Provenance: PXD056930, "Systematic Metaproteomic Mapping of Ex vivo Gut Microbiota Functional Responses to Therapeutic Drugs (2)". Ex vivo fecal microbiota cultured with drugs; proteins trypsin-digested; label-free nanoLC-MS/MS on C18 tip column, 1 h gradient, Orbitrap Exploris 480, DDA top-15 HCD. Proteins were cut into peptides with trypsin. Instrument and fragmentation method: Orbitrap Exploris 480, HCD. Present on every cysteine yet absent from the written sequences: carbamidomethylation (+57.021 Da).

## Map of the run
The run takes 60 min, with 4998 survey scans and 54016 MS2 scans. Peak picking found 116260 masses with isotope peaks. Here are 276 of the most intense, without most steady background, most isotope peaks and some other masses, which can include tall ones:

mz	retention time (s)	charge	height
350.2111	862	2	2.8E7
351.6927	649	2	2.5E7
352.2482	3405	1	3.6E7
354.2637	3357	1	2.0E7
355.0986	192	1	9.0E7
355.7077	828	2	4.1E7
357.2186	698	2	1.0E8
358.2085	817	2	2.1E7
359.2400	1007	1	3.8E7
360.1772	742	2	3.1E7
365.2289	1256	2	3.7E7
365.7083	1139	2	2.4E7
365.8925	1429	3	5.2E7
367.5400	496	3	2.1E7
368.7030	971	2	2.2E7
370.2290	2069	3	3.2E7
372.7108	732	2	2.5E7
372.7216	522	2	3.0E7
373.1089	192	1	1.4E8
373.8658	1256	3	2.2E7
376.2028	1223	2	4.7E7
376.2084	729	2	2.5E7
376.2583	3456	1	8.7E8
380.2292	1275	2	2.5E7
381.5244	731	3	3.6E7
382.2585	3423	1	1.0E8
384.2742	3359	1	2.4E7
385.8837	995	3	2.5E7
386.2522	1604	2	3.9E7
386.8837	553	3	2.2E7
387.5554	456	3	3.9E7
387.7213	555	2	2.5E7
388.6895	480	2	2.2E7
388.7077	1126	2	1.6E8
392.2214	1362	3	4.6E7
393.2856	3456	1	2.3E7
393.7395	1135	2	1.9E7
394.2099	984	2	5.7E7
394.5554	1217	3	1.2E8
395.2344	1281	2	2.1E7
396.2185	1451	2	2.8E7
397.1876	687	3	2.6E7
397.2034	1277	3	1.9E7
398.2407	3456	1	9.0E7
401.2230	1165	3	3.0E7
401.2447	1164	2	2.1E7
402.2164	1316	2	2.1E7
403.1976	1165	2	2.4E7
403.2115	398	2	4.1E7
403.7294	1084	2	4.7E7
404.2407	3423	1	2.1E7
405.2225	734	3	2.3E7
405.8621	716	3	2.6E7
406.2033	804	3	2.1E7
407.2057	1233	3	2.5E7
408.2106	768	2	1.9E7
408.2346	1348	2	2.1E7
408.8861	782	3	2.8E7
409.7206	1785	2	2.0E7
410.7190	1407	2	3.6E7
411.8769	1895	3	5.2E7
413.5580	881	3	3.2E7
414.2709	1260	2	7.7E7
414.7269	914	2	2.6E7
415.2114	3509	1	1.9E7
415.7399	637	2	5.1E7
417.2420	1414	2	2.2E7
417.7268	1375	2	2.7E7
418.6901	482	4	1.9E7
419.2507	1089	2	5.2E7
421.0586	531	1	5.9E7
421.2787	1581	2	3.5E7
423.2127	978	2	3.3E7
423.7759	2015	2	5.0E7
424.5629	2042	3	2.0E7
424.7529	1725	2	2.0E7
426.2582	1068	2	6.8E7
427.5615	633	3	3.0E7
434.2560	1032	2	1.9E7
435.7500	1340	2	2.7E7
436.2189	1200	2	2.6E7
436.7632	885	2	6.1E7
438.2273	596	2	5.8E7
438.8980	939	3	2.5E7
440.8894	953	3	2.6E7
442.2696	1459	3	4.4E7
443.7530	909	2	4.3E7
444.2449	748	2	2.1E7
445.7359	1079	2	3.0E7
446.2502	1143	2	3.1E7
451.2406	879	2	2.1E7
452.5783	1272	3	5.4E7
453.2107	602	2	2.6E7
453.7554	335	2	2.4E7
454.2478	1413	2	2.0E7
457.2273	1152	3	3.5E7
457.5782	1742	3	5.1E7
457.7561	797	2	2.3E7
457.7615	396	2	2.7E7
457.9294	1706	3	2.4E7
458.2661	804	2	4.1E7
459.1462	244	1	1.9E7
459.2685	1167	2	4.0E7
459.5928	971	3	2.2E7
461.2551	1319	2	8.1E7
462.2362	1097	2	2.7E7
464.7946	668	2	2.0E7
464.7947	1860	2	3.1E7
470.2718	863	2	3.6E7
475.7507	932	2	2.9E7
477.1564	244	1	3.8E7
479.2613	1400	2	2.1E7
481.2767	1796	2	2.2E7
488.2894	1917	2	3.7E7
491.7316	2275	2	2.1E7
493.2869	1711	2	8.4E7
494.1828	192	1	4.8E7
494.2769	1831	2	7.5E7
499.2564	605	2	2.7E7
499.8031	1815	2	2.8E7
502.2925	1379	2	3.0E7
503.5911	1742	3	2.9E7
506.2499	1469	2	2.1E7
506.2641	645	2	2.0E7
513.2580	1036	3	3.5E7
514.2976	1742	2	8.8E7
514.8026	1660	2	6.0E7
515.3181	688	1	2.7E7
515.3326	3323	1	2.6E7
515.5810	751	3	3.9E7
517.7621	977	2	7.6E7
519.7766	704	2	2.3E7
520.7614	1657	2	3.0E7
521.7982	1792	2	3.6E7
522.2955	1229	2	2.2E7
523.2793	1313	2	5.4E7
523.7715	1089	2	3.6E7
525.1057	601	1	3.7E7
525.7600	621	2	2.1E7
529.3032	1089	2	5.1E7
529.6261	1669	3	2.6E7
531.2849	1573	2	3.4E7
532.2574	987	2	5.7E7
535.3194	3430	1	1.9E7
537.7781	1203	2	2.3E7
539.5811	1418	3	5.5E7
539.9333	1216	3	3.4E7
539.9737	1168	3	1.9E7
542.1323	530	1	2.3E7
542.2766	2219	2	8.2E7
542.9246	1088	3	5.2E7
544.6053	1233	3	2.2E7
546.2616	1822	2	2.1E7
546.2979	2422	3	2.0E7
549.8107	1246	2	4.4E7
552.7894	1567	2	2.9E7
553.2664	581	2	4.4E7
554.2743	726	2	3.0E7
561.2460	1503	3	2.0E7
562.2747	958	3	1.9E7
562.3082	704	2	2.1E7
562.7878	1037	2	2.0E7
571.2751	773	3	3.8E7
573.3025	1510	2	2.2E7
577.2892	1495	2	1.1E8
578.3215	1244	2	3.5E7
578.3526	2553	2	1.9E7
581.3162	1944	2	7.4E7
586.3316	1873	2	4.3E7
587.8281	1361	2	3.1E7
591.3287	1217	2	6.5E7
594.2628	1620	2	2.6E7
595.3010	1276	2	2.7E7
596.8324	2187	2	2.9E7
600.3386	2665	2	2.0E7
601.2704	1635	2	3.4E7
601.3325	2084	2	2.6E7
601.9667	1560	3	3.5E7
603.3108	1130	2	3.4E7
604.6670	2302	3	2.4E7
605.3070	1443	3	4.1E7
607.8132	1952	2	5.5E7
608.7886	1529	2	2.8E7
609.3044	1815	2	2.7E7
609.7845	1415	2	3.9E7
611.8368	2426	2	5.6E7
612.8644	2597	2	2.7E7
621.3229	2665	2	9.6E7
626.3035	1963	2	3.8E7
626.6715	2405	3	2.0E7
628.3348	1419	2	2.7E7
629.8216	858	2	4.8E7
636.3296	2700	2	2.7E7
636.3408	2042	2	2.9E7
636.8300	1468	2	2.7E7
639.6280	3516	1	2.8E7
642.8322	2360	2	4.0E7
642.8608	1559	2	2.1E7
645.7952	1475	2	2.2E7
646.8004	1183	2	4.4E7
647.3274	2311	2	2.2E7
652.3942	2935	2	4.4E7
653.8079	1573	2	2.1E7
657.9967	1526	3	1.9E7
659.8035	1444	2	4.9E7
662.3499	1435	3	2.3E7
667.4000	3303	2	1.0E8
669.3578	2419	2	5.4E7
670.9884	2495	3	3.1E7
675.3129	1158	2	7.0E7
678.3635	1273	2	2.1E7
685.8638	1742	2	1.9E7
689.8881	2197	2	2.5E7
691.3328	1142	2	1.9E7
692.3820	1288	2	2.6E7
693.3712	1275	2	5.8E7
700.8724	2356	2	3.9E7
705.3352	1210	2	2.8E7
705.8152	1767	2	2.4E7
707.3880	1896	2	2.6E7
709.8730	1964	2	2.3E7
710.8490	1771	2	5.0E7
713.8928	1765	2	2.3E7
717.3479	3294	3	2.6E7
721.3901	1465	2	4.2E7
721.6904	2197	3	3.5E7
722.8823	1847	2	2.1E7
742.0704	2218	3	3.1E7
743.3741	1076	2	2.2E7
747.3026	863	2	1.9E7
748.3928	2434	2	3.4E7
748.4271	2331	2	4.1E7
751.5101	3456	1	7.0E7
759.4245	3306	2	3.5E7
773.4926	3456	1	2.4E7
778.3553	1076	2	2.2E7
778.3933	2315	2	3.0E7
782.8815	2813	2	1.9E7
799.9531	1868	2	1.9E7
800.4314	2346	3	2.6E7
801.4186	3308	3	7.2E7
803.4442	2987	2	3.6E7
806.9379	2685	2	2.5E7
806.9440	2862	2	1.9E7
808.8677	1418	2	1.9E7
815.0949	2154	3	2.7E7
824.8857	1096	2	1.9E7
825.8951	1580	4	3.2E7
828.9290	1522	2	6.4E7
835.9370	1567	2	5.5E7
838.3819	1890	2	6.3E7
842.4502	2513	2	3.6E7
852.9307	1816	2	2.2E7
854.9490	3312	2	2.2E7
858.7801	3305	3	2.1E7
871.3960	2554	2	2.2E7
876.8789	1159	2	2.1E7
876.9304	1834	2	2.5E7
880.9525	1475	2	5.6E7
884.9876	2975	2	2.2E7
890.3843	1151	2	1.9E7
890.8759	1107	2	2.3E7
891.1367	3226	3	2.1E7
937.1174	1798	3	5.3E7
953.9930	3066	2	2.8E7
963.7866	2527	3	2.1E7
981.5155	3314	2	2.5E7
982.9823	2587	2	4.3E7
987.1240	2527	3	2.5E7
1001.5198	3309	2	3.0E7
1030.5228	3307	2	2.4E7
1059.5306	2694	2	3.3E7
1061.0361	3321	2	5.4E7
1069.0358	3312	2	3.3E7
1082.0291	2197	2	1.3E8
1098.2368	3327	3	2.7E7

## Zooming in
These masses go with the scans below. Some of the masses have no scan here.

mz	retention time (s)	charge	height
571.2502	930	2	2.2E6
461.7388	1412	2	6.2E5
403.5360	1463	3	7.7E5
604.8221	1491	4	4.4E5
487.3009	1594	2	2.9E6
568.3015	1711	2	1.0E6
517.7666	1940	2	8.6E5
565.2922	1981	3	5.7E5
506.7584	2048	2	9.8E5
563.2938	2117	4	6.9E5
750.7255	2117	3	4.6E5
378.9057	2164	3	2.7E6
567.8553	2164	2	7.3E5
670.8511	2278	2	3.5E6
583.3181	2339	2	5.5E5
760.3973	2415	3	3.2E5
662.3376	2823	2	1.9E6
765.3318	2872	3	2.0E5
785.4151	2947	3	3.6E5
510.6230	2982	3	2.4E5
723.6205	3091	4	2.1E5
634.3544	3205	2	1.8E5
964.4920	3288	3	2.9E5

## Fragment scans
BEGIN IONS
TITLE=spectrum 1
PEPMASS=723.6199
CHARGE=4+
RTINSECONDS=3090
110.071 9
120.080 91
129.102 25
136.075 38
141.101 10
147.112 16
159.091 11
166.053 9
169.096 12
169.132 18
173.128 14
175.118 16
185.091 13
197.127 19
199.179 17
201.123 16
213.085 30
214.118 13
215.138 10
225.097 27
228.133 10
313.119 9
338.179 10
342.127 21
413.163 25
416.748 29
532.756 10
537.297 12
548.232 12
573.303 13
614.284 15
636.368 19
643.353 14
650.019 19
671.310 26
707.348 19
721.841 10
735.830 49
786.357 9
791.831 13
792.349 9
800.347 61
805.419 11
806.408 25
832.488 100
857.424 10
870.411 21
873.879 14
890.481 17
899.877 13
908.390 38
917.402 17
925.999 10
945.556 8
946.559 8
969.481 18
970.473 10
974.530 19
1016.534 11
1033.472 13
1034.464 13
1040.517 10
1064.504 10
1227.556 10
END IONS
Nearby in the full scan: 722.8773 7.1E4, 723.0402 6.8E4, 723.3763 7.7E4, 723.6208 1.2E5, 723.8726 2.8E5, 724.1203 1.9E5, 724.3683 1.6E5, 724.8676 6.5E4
Matches:
* SHLGRPTEGEYNEEFSLLPVVNYLK [0.99]
Marked peaks:
  147.112 y1 +K
  537.297 y4 +NYL
  636.368 y5 +V
  832.488 y7 +PV
  416.748 y7(2+)
  945.556 y8 +L
  225.097 b2 +SH
  338.179 b3 +L
  1064.504 b10
  532.756 b10(2+)
  1227.556 b11 +Y
  614.284 b11(2+)
  671.310 b12(2+) +N
  735.830 b13(2+) +E
  800.347 b14(2+) +E
  873.879 b15(2+) +F
  917.402 b16(2+) +S
  129.102 y1-18
  970.473 y16-17(2+)
  791.831 b14-17(2+)
  908.390 b16-18(2+)
  169.132 PV-28 internal
  173.128 SL-28 internal
  197.127 PV internal
  201.123 SL internal
  214.118 VN internal
  573.303 PVVNY internal
  110.071 H immonium
  120.080 F immonium
  136.075 Y immonium
  946.559 y8 iso1

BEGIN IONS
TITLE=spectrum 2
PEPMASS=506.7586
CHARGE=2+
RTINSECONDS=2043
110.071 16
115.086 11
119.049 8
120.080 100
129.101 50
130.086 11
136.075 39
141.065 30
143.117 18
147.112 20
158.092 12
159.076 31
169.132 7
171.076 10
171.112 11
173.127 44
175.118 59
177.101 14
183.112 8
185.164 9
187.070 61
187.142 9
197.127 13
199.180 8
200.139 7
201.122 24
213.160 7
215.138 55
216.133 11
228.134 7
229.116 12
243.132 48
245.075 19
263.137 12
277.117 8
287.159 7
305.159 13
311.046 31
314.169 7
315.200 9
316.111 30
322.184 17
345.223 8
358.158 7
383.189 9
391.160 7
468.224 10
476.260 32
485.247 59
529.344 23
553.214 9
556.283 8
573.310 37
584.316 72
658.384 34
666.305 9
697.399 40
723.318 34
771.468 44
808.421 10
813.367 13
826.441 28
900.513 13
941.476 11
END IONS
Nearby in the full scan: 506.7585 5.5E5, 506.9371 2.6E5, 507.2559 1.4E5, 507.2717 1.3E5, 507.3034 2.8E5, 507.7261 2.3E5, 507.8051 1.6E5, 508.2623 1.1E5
Matches:
* ADELVYFR [0.99]
Marked peaks:
  175.118 y1 +R
  322.184 y2 +F
  485.247 y3 +Y
  584.316 y4 +V
  697.399 y5 +L
  826.441 y6 +E
  941.476 y7 +D
  187.070 b2 +AD
  316.111 b3 +E
  158.092 y1-17
  305.159 y2-17
  468.224 y3-17
  159.076 a2
  185.164 LV-28 internal
  213.160 LV internal
  245.075 DE internal
  263.137 VY internal
  358.158 DEL internal
  120.080 F immonium
  136.075 Y immonium
Probably co-isolated: LEIEAIAVR [z=2] - b2 243.132, y3 345.223, y5 529.344, y6 658.384, y7 771.468, y8 900.513

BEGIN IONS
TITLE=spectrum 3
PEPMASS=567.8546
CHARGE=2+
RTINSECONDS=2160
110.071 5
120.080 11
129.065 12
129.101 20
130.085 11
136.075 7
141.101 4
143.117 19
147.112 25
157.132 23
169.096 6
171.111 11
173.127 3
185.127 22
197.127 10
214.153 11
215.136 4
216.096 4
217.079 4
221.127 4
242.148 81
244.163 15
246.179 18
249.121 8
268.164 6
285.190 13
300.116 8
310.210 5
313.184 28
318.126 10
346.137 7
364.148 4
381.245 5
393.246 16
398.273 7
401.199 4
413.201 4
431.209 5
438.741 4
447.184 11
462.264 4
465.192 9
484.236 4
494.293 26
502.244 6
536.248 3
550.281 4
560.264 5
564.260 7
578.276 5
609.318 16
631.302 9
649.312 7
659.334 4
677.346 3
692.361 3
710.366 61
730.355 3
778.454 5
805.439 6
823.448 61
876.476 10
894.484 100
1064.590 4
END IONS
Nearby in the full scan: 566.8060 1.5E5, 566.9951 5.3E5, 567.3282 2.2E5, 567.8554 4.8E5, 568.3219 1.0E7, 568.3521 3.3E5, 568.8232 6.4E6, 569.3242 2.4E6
Matches:
* APVHFLIIPK [0.90]
Marked peaks:
  147.112 y1 +K
  244.163 y2 +P
  169.096 b2 +AP
  268.164 b3 +V
  778.454 b7
  129.101 y1-18
  130.085 y1-17
  141.101 a2
  110.071 H immonium
  120.080 F immonium
Probably co-isolated: AGIALTDTFVK [z=2] - b2 129.065, b3 242.148, y2 246.179, b4 313.184, y3 393.246, y4 494.293, y5 609.318, y6 710.366, y7 823.448, y8 894.484, y10 1064.590

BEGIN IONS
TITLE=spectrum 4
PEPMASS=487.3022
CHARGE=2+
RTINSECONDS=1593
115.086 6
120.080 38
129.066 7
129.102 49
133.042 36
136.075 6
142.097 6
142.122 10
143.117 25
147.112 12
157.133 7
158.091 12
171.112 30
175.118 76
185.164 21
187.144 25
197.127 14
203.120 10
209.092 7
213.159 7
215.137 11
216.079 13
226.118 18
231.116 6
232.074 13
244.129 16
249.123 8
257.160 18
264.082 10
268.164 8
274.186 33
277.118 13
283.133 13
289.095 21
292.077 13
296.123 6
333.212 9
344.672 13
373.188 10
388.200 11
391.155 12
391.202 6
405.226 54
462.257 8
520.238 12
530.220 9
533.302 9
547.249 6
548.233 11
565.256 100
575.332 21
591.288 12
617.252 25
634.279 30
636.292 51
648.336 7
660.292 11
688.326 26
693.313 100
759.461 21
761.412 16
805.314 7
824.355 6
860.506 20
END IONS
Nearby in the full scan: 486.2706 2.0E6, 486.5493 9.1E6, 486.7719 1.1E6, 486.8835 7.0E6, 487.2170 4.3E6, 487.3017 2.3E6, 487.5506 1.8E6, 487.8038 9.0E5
Matches:
* ITAIIESVK [0.90]
Marked peaks:
  147.112 y1 +K
  333.212 y3 +SV
  462.257 y4 +E
  575.332 y5 +I
  759.461 y7 +AI
  860.506 y8 +T
  215.137 b2 +IT
  129.102 y1-18
  197.127 b2-18
  268.164 b3-18
  187.144 a2
Probably co-isolated: DKFENMGACMVR [z=3] - y1 175.118, b2 244.129, y2 274.186, y3 405.226, b4 520.238, y4 565.256, b5 634.279, y5 636.292, y6 693.313, y7 824.355

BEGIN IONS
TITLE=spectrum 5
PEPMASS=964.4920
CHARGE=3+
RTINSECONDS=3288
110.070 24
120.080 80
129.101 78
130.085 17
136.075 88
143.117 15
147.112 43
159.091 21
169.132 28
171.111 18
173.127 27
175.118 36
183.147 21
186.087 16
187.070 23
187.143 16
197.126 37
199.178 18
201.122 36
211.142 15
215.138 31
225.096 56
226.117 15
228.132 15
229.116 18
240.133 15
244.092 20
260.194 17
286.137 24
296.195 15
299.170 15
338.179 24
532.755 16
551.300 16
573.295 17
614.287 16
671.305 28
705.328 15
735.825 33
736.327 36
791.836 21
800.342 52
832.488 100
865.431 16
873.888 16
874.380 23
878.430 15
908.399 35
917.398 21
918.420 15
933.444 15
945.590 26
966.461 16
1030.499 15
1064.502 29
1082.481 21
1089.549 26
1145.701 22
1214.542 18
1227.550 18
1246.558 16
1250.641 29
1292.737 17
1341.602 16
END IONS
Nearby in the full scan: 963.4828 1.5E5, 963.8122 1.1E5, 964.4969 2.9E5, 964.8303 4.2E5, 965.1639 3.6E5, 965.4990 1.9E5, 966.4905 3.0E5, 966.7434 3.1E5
Same neutral mass as scan 1, at another charge, but 3 min later. Recurring here: that scan's b11(2+), b12(2+), b13(2+), b14(2+), b15(2+), b16(2+), y1 and y7.
Matches:
* SHLGRPTEGEYNEEFSLLPVVNYLK [0.99]
Marked peaks:
  147.112 y1 +K
  260.194 y2 +L
  832.488 y7
  1145.701 y10 +SLL
  1292.737 y11 +F
  225.096 b2 +SH
  338.179 b3 +L
  551.300 b5 +GR
  878.430 b8 +PTE
  1064.502 b10 +GE
  532.755 b10(2+)
  1227.550 b11 +Y
  614.287 b11(2+)
  1341.602 b12 +N
  671.305 b12(2+)
  735.825 b13(2+) +E
  800.342 b14(2+) +E
  873.888 b15(2+) +F
  917.398 b16(2+) +S
  129.101 y1-18
  130.085 y1-17
  918.420 b9-17
  791.836 b14-17(2+)
  908.399 b16-18(2+)
  143.117 LG-28 internal
  169.132 PV-28 internal
  171.111 LG internal
  173.127 SL-28 internal
  183.147 LP-28 internal
  187.070 EG internal
  197.126 PV internal
  201.122 SL internal
  211.142 LP internal
  244.092 NE internal
  296.195 PVV internal
  573.295 PVVNY internal
  110.070 H immonium
  120.080 F immonium
  136.075 Y immonium
  736.327 b13(2+) iso1

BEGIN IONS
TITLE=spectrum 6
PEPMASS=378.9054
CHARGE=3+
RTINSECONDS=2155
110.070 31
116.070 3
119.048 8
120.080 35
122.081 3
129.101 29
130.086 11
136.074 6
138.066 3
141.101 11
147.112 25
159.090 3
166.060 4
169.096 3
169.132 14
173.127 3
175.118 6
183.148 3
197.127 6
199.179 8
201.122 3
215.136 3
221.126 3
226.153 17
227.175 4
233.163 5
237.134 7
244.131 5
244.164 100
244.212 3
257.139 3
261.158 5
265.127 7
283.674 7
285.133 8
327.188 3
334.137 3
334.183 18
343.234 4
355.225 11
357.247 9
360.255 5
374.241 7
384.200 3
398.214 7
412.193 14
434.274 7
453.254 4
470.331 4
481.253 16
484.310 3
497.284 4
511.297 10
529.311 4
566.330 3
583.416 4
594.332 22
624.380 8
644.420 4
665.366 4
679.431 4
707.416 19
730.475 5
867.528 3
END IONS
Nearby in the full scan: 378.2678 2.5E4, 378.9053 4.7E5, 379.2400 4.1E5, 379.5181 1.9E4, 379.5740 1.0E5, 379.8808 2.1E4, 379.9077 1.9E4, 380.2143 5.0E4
Same neutral mass as scan 3, at another charge and at about the same time. Shared peaks include scan 3's b2, y1 and y2.
Matches:
* APVHFLIIPK [0.99]
Marked peaks:
  147.112 y1 +K
  244.164 y2 +P
  357.247 y3 +I
  470.331 y4 +I
  583.416 y5 +L
  730.475 y6 +F
  867.528 y7 +H
  434.274 y7(2+)
  355.225 y9(3+) +PV
  169.096 b2 +AP
  665.366 b6
  129.101 y1-18
  130.086 y1-17
  226.153 y2-18
  141.101 a2
  169.132 PV-28 internal
  197.127 PV internal
  199.179 LI-28 internal
  227.175 LI internal
  233.163 FL-28 internal
  237.134 VH internal
  257.139 HF-28 internal
  261.158 FL internal
  285.133 HF internal
  334.183 PVH internal
  374.241 FLI internal
  384.200 VHF internal
  398.214 HFL internal
  481.253 PVHF internal
  497.284 VHFL internal
  511.297 HFLI internal
  594.332 PVHFL internal
  707.416 PVHFLI internal
  110.070 H immonium
  120.080 F immonium

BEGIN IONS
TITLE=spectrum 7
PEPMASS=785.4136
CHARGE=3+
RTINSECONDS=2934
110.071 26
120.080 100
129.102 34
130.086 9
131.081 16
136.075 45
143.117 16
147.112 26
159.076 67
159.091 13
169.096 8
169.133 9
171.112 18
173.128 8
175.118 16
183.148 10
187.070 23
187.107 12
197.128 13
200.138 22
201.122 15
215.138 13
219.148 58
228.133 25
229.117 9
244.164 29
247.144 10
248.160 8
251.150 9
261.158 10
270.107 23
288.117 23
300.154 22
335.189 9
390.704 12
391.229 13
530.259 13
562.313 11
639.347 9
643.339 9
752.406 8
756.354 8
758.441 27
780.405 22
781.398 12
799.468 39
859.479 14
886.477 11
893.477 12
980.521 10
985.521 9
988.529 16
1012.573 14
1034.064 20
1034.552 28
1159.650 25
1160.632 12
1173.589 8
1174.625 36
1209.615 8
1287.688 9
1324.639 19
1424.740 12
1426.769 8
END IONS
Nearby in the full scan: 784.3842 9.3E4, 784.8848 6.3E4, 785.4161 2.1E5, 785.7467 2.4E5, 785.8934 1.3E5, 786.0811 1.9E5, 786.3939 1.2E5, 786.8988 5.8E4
Matches:
* TGEPGDLFLHISVETPVNLSTK [0.99]
Marked peaks:
  147.112 y1 +K
  248.160 y2 +T
  335.189 y3 +S
  562.313 y5 +NL
  758.441 y7 +PV
  859.479 y8 +T
  988.529 y9 +E
  1174.625 y11 +SV
  1287.688 y12 +I
  1424.740 y13 +H
  985.521 y18(2+)
  1034.064 y19(2+) +P
  159.076 b2 +TG
  288.117 b3 +E
  129.102 y1-18
  130.086 y1-17
  159.091 y3-18(2+)
  270.107 b3-18
  131.081 a2
  530.259 PGDLF internal
  643.339 PGDLFL internal
  110.071 H immonium
  120.080 F immonium

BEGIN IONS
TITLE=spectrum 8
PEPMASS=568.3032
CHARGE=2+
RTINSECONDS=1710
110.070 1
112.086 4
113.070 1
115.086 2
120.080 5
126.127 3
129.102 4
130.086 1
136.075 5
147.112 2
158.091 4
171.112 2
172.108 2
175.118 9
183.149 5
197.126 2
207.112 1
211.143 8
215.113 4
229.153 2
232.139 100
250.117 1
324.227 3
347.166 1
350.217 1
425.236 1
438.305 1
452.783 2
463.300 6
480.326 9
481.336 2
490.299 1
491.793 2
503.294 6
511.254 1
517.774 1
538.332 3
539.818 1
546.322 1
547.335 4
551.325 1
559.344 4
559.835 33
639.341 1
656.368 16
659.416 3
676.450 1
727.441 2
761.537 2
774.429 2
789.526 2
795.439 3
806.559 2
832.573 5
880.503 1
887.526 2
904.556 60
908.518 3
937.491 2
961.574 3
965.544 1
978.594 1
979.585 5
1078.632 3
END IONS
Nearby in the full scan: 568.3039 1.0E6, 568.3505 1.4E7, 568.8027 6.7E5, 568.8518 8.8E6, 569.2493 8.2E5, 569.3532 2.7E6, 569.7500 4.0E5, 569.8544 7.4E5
Matches:
* TPYDLSAQLK [0.90]
Marked peaks:
  147.112 y1 +K
  546.322 y5
  774.429 y7 +DL
  937.491 y8 +Y
  517.774 y9(2+) +P
  129.102 y1-18
  130.086 y1-17
  171.112 a2
  136.075 Y immonium

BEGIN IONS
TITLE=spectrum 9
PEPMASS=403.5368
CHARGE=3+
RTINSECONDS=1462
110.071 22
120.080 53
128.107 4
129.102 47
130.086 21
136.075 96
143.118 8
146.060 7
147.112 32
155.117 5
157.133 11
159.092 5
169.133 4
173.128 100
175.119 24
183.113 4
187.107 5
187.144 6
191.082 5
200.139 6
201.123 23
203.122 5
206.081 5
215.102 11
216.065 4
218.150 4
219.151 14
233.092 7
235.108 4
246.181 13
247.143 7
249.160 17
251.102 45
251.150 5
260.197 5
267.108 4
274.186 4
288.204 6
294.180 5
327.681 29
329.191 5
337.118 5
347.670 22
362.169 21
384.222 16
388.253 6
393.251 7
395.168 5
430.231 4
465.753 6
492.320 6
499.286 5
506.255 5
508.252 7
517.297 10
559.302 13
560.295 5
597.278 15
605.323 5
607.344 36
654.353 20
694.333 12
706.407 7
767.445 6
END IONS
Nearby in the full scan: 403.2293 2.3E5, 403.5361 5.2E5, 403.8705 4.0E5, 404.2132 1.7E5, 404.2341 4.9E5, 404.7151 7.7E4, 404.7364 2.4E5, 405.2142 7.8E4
Matches:
* DYYLHEQLK [0.99]
Marked peaks:
  147.112 y1 +K
  260.197 y2 +L
  388.253 y3 +Q
  517.297 y4 +E
  654.353 y5 +H
  327.681 y5(2+)
  767.445 y6 +L
  384.222 y6(2+)
  465.753 y7(2+) +Y
  129.102 y1-18
  130.086 y1-17
  499.286 y4-18
  251.102 a2
  395.168 HEQ internal
  508.252 LHEQ internal
  110.071 H immonium
  136.075 Y immonium

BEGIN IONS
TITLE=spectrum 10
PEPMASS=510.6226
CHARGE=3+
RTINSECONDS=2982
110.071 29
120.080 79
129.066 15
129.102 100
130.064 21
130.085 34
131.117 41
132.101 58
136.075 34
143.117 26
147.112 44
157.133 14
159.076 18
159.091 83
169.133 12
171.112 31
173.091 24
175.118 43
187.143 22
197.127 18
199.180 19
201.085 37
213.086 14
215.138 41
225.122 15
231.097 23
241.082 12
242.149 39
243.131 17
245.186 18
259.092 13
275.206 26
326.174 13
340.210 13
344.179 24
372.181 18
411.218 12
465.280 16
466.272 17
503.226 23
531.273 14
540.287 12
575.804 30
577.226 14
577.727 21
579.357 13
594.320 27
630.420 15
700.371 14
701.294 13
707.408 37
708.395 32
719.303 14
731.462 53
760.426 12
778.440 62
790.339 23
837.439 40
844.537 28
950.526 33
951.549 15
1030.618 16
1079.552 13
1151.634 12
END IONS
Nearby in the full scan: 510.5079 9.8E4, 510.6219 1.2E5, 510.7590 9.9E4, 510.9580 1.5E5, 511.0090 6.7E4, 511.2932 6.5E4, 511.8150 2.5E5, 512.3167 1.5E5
Matches:
* LQEEWLTELLKK [0.99]
Marked peaks:
  147.112 y1 +K
  275.206 y2 +K
  630.420 y5 +ELL
  731.462 y6 +T
  844.537 y7 +L
  1030.618 y8 +W
  242.149 b2 +LQ
  129.102 y1-18
  130.085 y1-17
  700.371 y11-17(2+)
  225.122 b2-17
  344.179 LTE internal
  159.091 W immonium
Probably co-isolated: KGADMESAVAELEELYKR [z=4] - y1 175.118, y3 466.272, b5 503.226, y4 579.357, y5 708.395, b7 719.303, b8 790.339, y6 837.439, y7 950.526

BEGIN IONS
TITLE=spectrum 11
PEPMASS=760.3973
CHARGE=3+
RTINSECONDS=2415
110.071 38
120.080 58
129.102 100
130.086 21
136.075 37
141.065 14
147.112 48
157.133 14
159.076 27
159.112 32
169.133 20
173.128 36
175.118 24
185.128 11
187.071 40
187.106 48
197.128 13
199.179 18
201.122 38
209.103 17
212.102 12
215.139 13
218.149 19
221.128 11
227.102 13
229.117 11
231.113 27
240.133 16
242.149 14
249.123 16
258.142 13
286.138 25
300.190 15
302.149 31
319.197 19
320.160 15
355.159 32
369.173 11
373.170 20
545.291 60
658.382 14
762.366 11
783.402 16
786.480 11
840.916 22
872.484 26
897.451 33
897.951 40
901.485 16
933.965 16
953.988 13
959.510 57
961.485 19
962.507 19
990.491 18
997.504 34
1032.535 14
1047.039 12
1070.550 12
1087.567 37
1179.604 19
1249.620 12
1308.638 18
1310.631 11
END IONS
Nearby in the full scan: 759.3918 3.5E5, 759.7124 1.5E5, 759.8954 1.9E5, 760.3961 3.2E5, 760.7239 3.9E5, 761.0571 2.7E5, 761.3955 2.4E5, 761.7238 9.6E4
Matches:
* SVIIDDKLGLNDHLEEELAR [0.60]
Marked peaks:
  175.118 y1 +R
  933.965 y16(2+)
  990.491 y17(2+) +I
  1047.039 y18(2+) +I
  187.106 b2 +SV
  300.190 b3 +I
  1087.567 y19-18(2+)
  159.112 a2
  110.071 H immonium

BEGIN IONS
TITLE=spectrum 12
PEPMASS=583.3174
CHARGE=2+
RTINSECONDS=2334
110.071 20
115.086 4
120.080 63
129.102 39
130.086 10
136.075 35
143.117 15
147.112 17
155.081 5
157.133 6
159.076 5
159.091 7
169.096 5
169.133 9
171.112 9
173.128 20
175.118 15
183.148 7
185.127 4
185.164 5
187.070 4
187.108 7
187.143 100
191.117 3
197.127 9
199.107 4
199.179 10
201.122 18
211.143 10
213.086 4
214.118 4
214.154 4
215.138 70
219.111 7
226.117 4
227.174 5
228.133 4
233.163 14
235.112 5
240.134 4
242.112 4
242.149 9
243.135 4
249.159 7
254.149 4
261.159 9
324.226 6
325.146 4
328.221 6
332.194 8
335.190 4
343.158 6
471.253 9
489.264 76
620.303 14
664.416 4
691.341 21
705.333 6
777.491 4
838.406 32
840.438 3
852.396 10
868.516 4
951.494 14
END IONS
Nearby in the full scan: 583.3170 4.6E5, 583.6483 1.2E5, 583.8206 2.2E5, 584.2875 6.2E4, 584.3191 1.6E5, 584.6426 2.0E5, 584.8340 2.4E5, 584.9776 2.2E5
Matches:
* TLIFAMPGSTK [0.99]
Marked peaks:
  147.112 y1 +K
  335.190 y3 +ST
  489.264 y5 +PG
  620.303 y6 +M
  691.341 y7 +A
  838.406 y8 +F
  951.494 y9 +I
  215.138 b2 +TL
  328.221 b3 +I
  129.102 y1-18
  130.086 y1-17
  471.253 y5-18
  197.127 b2-18
  187.143 a2
  155.081 PG internal
  191.117 FA-28 internal
  199.179 LI-28 internal
  219.111 FA internal
  227.174 LI internal
  233.163 IF-28 internal
  242.112 PGS internal
  261.159 IF internal
  332.194 IFA internal
  343.158 PGST internal
  120.080 F immonium

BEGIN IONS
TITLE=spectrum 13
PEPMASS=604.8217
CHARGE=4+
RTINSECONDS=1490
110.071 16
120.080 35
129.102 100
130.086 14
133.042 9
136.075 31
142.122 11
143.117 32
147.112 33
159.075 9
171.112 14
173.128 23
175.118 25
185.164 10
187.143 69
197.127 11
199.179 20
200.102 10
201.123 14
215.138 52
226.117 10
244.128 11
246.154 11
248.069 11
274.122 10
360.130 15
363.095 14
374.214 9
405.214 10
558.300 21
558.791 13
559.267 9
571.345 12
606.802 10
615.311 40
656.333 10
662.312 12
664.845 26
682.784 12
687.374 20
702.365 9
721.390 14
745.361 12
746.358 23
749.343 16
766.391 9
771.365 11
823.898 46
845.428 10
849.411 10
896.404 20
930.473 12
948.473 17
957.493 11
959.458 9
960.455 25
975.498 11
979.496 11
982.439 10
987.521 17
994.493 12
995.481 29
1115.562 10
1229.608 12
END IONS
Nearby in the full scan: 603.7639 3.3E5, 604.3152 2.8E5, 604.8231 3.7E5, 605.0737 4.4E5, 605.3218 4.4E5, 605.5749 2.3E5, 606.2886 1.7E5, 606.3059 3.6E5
Matches: not identified

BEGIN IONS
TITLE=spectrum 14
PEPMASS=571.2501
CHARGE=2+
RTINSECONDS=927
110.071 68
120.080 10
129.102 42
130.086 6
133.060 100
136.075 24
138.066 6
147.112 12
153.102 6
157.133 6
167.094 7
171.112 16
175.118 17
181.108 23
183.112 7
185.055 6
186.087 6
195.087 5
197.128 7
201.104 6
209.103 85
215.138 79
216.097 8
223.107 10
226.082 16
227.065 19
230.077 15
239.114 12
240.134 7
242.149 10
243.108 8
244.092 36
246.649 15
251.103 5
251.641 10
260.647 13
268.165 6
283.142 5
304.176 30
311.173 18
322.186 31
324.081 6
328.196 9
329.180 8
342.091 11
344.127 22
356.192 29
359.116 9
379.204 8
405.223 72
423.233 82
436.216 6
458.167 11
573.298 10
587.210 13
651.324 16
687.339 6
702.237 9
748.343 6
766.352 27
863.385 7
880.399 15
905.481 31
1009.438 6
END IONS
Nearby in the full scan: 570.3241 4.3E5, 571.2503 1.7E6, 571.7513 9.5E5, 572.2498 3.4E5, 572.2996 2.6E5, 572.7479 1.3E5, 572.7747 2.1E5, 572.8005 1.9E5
Matches:
* HALTPMDNEN [0.99]
Marked peaks:
  133.060 y1 +N
  209.103 b2 +HA
  322.186 b3 +L
  423.233 b4 +T
  260.647 b5(2+) +P
  651.324 b6 +M
  766.352 b7 +D
  880.399 b8 +N
  1009.438 b9 +E
  244.092 y2-18
  359.116 y3-17
  702.237 y6-17
  304.176 b3-18
  405.223 b4-18
  251.641 b5-18(2+)
  748.343 b7-18
  181.108 a2
  197.128 LT-18 internal
  215.138 LT internal
  230.077 DN internal
  344.127 PMD internal
  458.167 PMDN internal
  587.210 PMDNE internal
  110.071 H immonium

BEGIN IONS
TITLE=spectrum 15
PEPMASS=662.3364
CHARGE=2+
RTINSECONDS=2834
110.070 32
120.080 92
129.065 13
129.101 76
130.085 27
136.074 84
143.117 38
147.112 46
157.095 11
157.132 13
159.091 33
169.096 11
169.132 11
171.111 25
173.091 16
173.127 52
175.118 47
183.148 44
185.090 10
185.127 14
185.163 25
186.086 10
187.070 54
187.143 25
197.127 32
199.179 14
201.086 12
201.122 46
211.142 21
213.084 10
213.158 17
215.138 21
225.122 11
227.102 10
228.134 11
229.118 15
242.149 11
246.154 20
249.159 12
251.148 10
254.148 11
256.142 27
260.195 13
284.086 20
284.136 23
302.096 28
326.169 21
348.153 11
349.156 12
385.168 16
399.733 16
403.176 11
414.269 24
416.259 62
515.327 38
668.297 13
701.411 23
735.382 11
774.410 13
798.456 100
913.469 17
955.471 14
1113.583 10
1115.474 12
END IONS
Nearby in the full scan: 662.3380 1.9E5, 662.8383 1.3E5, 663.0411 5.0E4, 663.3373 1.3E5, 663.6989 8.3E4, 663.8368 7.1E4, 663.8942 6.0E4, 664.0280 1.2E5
Matches:
* (-17.03)-QLGEDPWVGIAR [0.99]
Marked peaks:
  175.118 y1 +R
  246.154 y2 +A
  416.259 y4 +GI
  515.327 y5 +V
  701.411 y6 +W
  798.456 y7 +P
  399.733 y7(2+)
  225.122 b2 +(-17.03)-QL
  197.127 a2
  254.148 a3
  242.149 GIA internal
  284.086 GED-18 internal
  302.096 GED internal
  159.091 W immonium

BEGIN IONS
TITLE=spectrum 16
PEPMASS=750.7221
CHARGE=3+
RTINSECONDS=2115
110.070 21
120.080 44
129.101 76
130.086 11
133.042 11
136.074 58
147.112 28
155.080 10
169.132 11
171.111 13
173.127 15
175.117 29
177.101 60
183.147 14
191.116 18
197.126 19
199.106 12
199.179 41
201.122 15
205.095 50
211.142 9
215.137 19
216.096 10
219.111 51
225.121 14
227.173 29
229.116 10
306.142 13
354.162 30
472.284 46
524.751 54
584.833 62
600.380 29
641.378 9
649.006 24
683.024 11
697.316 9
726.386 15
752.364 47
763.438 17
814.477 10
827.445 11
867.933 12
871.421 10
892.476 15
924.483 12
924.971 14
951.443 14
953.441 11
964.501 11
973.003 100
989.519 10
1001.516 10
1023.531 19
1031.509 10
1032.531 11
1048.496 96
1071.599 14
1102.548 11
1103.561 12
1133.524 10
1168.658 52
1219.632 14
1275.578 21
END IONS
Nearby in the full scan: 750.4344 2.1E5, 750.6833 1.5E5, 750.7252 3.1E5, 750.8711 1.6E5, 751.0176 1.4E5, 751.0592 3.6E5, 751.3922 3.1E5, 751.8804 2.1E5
Matches:
* GFTPLFRPDTPEEYKPTVR [0.99]
Marked peaks:
  175.117 y1 +R
  472.284 y4 +PTV
  600.380 y5 +K
  763.438 y6 +Y
  892.476 y7 +E
  1219.632 y10 +TPE
  867.933 y14(2+)
  924.483 y15(2+) +L
  973.003 y16(2+) +P
  649.006 y16(3+)
  1023.531 y17(2+) +T
  205.095 b2 +GF
  306.142 b3 +T
  1031.509 b9
  964.501 y16-17(2+)
  177.101 a2
  726.386 PLFRPD internal
  120.080 F immonium
  136.074 Y immonium

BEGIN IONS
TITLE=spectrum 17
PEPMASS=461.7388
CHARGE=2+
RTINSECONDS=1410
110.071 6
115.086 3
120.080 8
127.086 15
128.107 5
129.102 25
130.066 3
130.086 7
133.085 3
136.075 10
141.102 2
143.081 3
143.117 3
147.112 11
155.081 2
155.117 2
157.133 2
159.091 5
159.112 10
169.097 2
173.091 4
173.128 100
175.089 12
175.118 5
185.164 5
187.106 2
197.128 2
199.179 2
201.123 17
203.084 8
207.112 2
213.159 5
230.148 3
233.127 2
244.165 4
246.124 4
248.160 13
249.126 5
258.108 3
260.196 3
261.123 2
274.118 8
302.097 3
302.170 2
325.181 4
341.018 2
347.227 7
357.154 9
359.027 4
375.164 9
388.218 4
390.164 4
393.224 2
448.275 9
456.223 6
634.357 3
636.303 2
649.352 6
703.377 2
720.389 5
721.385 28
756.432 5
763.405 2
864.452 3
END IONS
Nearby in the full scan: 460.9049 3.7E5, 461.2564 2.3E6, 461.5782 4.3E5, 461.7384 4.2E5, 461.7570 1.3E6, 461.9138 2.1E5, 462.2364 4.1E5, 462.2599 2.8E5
Matches:
* AMAPYELK [0.95]
Marked peaks:
  147.112 y1 +K
  260.196 y2 +L
  649.352 y5 +PYE
  325.181 y5(2+)
  720.389 y6 +A
  203.084 b2 +AM
  274.118 b3 +A
  129.102 y1-18
  130.086 y1-17
  175.089 a2
  246.124 a3
  136.075 Y immonium
Probably co-isolated: TVSWTVTK [z=2] - b2 201.123, y2 248.160, y3 347.227, y4 448.275, y5 634.357, y6 721.385

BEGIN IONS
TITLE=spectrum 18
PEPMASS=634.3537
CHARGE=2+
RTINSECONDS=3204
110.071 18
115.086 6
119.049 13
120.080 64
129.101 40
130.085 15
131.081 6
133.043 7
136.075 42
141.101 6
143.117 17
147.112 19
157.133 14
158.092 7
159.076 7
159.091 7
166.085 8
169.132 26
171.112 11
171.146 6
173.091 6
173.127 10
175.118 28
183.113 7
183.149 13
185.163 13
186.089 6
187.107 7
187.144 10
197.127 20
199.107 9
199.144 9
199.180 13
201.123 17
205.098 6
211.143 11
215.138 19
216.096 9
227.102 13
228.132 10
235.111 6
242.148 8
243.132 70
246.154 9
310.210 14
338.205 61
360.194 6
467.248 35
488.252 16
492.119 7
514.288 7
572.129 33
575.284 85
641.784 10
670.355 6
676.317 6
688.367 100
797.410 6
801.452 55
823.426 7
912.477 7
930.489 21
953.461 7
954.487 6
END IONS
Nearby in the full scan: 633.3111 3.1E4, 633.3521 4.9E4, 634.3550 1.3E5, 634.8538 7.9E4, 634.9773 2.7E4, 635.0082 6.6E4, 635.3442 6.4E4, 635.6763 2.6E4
Matches:
* (-17.03)-QILEIISQNAR [0.99]
Marked peaks:
  175.118 y1 +R
  246.154 y2 +A
  360.194 y3 +N
  488.252 y4 +Q
  575.284 y5 +S
  688.367 y6 +I
  801.452 y7 +I
  930.489 y8 +E
  338.205 b3 +(-17.03)-QIL
  467.248 b4 +E
  158.092 y1-17
  670.355 y6-18
  912.477 y8-18
  197.127 a2
  310.210 a3
  173.127 IS-28 internal
  201.123 IS internal
  215.138 LE-28 internal
  216.096 SQ internal
  243.132 LE internal

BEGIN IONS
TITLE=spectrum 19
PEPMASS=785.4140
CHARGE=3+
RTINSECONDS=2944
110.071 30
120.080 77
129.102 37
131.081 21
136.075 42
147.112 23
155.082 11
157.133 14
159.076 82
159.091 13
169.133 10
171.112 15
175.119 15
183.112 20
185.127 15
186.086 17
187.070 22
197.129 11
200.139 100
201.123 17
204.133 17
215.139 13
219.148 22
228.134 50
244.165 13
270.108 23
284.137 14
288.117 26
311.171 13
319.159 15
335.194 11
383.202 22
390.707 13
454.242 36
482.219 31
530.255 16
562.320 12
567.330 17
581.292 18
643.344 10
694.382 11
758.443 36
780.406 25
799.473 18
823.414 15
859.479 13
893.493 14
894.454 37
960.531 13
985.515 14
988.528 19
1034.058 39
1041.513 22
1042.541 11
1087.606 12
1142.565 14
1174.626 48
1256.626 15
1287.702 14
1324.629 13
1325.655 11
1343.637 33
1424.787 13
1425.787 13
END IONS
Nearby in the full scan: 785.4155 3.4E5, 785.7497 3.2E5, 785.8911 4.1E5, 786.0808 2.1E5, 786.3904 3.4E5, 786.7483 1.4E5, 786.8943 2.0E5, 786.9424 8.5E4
Same precursor as scan 7 and at about the same time. Recurring here: scan 7's y5, y7, y8, y9, y11, y12, y18(2+) and y19(2+).
Matches:
* TGEPGDLFLHISVETPVNLSTK [0.99]
Marked peaks:
  147.112 y1 +K
  335.194 y3 +ST
  562.320 y5 +NL
  758.443 y7 +PV
  859.479 y8 +T
  988.528 y9 +E
  1087.606 y10 +V
  1174.626 y11 +S
  1287.702 y12 +I
  1424.787 y13 +H
  985.515 y18(2+)
  1034.058 y19(2+) +P
  159.076 b2 +TG
  288.117 b3 +E
  129.102 y1-18
  159.091 y3-18(2+)
  270.108 b3-18
  131.081 a2
  311.171 PVN internal
  530.255 PGDLF internal
  643.344 PGDLFL internal
  110.071 H immonium
  120.080 F immonium
  1425.787 y13 iso1

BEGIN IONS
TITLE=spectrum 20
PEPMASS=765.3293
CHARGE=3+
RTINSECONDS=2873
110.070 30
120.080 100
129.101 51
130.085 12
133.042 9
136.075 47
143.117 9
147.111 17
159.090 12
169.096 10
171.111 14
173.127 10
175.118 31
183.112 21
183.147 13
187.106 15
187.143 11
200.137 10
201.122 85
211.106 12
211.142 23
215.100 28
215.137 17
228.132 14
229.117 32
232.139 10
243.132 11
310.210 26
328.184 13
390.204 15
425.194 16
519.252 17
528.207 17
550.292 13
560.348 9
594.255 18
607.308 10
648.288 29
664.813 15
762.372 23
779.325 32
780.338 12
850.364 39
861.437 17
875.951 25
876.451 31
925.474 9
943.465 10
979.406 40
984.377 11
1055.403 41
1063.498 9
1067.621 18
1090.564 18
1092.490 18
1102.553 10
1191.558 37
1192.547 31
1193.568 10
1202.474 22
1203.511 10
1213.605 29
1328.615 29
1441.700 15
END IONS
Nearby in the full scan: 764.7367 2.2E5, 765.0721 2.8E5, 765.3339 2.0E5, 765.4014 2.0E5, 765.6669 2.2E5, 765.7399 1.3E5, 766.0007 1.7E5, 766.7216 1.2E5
Matches:
* NDGHAVTCEAFLEAMEEASGR [0.99]
Marked peaks:
  175.118 y1 +R
  232.139 y2 +G
  390.204 y4 +AS
  519.252 y5 +E
  648.288 y6 +E
  779.325 y7 +M
  850.364 y8 +A
  979.406 y9 +E
  1092.490 y10 +L
  594.255 b6
  984.377 b9 +TCE
  1055.403 b10 +A
  528.207 b10(2+)
  1202.474 b11 +F
  110.070 H immonium
  120.080 F immonium
  133.042 C(cam) immonium
Probably co-isolated: EVVDVPLVLHGASDVPDEFVR [z=3] - b2 229.117, b3 328.184, y4 550.292, y6 762.372, y7 861.437, y9 1063.498, y11 1191.558, y12 1328.615, y13 1441.700

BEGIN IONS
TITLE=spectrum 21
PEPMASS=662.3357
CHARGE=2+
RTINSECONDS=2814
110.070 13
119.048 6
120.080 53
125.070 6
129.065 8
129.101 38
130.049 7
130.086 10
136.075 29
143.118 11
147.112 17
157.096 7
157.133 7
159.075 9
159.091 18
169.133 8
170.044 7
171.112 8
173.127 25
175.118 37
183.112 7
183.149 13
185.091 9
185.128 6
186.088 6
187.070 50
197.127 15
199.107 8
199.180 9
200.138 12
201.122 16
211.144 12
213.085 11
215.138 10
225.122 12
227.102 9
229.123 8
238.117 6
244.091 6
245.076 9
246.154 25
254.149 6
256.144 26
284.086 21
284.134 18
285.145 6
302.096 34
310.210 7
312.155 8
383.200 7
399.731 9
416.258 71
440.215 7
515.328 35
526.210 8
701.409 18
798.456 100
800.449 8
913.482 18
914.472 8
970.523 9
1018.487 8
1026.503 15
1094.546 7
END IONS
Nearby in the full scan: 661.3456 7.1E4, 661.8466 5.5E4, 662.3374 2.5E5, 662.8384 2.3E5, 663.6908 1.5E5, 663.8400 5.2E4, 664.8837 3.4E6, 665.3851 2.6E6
The same precursor as scan 15 and at about the same time. The peaks in common include scan 15's b2, y1, y2, y4, y5, y6, y7 and y7(2+).
Matches:
* (-17.03)-QLGEDPWVGIAR [0.99]
Marked peaks:
  175.118 y1 +R
  246.154 y2 +A
  416.258 y4 +GI
  515.328 y5 +V
  701.409 y6 +W
  798.456 y7 +P
  399.731 y7(2+)
  913.482 y8 +D
  225.122 b2 +(-17.03)-QL
  526.210 b5 +GED
  197.127 a2
  254.149 a3
  284.086 GED-18 internal
  302.096 GED internal
  159.091 W immonium

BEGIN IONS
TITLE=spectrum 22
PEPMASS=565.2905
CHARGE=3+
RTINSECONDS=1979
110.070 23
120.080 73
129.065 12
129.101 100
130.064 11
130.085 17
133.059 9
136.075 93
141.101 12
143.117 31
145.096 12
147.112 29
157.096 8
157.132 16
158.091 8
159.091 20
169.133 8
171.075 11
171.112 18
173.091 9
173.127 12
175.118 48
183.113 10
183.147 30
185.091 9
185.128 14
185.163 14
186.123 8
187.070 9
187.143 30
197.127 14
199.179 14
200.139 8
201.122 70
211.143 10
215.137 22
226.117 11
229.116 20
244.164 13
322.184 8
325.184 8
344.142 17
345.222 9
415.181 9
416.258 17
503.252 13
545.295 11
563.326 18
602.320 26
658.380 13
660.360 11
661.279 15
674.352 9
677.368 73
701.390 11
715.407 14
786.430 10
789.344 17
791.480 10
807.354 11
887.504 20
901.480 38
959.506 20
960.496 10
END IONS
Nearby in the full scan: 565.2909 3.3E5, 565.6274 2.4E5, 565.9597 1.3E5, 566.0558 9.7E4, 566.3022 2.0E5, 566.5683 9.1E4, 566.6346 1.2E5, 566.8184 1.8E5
Matches:
* ESGNKYQPINFAIGR [0.90]
Marked peaks:
  175.118 y1 +R
  345.222 y3 +IG
  416.258 y4 +A
  563.326 y5 +F
  677.368 y6 +N
  887.504 y8 +PI
  807.354 b7
  158.091 y1-17
  789.344 b7-18
  325.184 PIN internal
  120.080 F immonium
  136.075 Y immonium

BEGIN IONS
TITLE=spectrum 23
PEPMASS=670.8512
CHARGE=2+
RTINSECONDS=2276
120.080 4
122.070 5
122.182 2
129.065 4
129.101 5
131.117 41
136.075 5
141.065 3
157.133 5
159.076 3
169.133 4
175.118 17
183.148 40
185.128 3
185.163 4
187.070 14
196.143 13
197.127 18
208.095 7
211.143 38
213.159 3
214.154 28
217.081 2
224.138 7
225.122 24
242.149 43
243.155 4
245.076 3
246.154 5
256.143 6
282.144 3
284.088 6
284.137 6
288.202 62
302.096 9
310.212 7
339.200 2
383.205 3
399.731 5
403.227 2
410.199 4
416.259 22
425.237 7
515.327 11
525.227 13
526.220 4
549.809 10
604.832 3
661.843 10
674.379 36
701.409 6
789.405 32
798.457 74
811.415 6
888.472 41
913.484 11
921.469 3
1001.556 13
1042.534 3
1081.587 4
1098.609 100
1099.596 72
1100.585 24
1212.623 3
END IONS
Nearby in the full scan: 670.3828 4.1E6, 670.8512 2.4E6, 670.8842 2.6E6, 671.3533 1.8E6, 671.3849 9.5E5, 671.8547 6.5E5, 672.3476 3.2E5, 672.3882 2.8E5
Relative to scan 15, this peptide measures about 17.03 Da heavier. Shared peaks include that scan's y1, y2, y4, y5, y6, y7 and y7(2+). Shifted by that mass: scan 15's b2 to 242.149.
Matches:
* QLGEDPWVGIAR [0.99]
Marked peaks:
  175.118 y1 +R
  246.154 y2 +A
  416.259 y4 +GI
  515.327 y5 +V
  701.409 y6 +W
  798.457 y7 +P
  399.731 y7(2+)
  913.484 y8 +D
  1042.534 y9 +E
  1212.623 y11 +LG
  242.149 b2 +QL
  224.138 b2-18
  225.122 b2-17
  282.144 b3-17
  410.199 b4-18
  525.227 b5-18
  214.154 a2
  661.843 parent-18(2+)
  284.088 GED-18 internal
  302.096 GED internal
  383.205 PWV internal

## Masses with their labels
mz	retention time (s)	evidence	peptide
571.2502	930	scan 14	HALTPMDNEN
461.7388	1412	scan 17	AMAPYELK
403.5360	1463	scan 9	DYYLHEQLK
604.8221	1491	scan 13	unlabelled
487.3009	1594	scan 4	ITAIIESVK
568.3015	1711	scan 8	TPYDLSAQLK
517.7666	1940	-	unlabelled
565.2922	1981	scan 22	ESGNKYQPINFAIGR
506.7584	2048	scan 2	ADELVYFR
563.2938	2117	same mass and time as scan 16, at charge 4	GFTPLFRPDTPEEYKPTVR
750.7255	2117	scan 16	GFTPLFRPDTPEEYKPTVR
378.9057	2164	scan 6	APVHFLIIPK
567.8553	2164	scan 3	APVHFLIIPK
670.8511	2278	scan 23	QLGEDPWVGIAR
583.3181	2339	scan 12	TLIFAMPGSTK
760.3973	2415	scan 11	SVIIDDKLGLNDHLEEELAR (uncertain)
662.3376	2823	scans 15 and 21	(-17.03)-QLGEDPWVGIAR
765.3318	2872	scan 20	NDGHAVTCEAFLEAMEEASGR
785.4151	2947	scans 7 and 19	TGEPGDLFLHISVETPVNLSTK
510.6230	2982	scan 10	LQEEWLTELLKK
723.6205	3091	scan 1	SHLGRPTEGEYNEEFSLLPVVNYLK
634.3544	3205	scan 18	(-17.03)-QILEIISQNAR
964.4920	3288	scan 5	SHLGRPTEGEYNEEFSLLPVVNYLK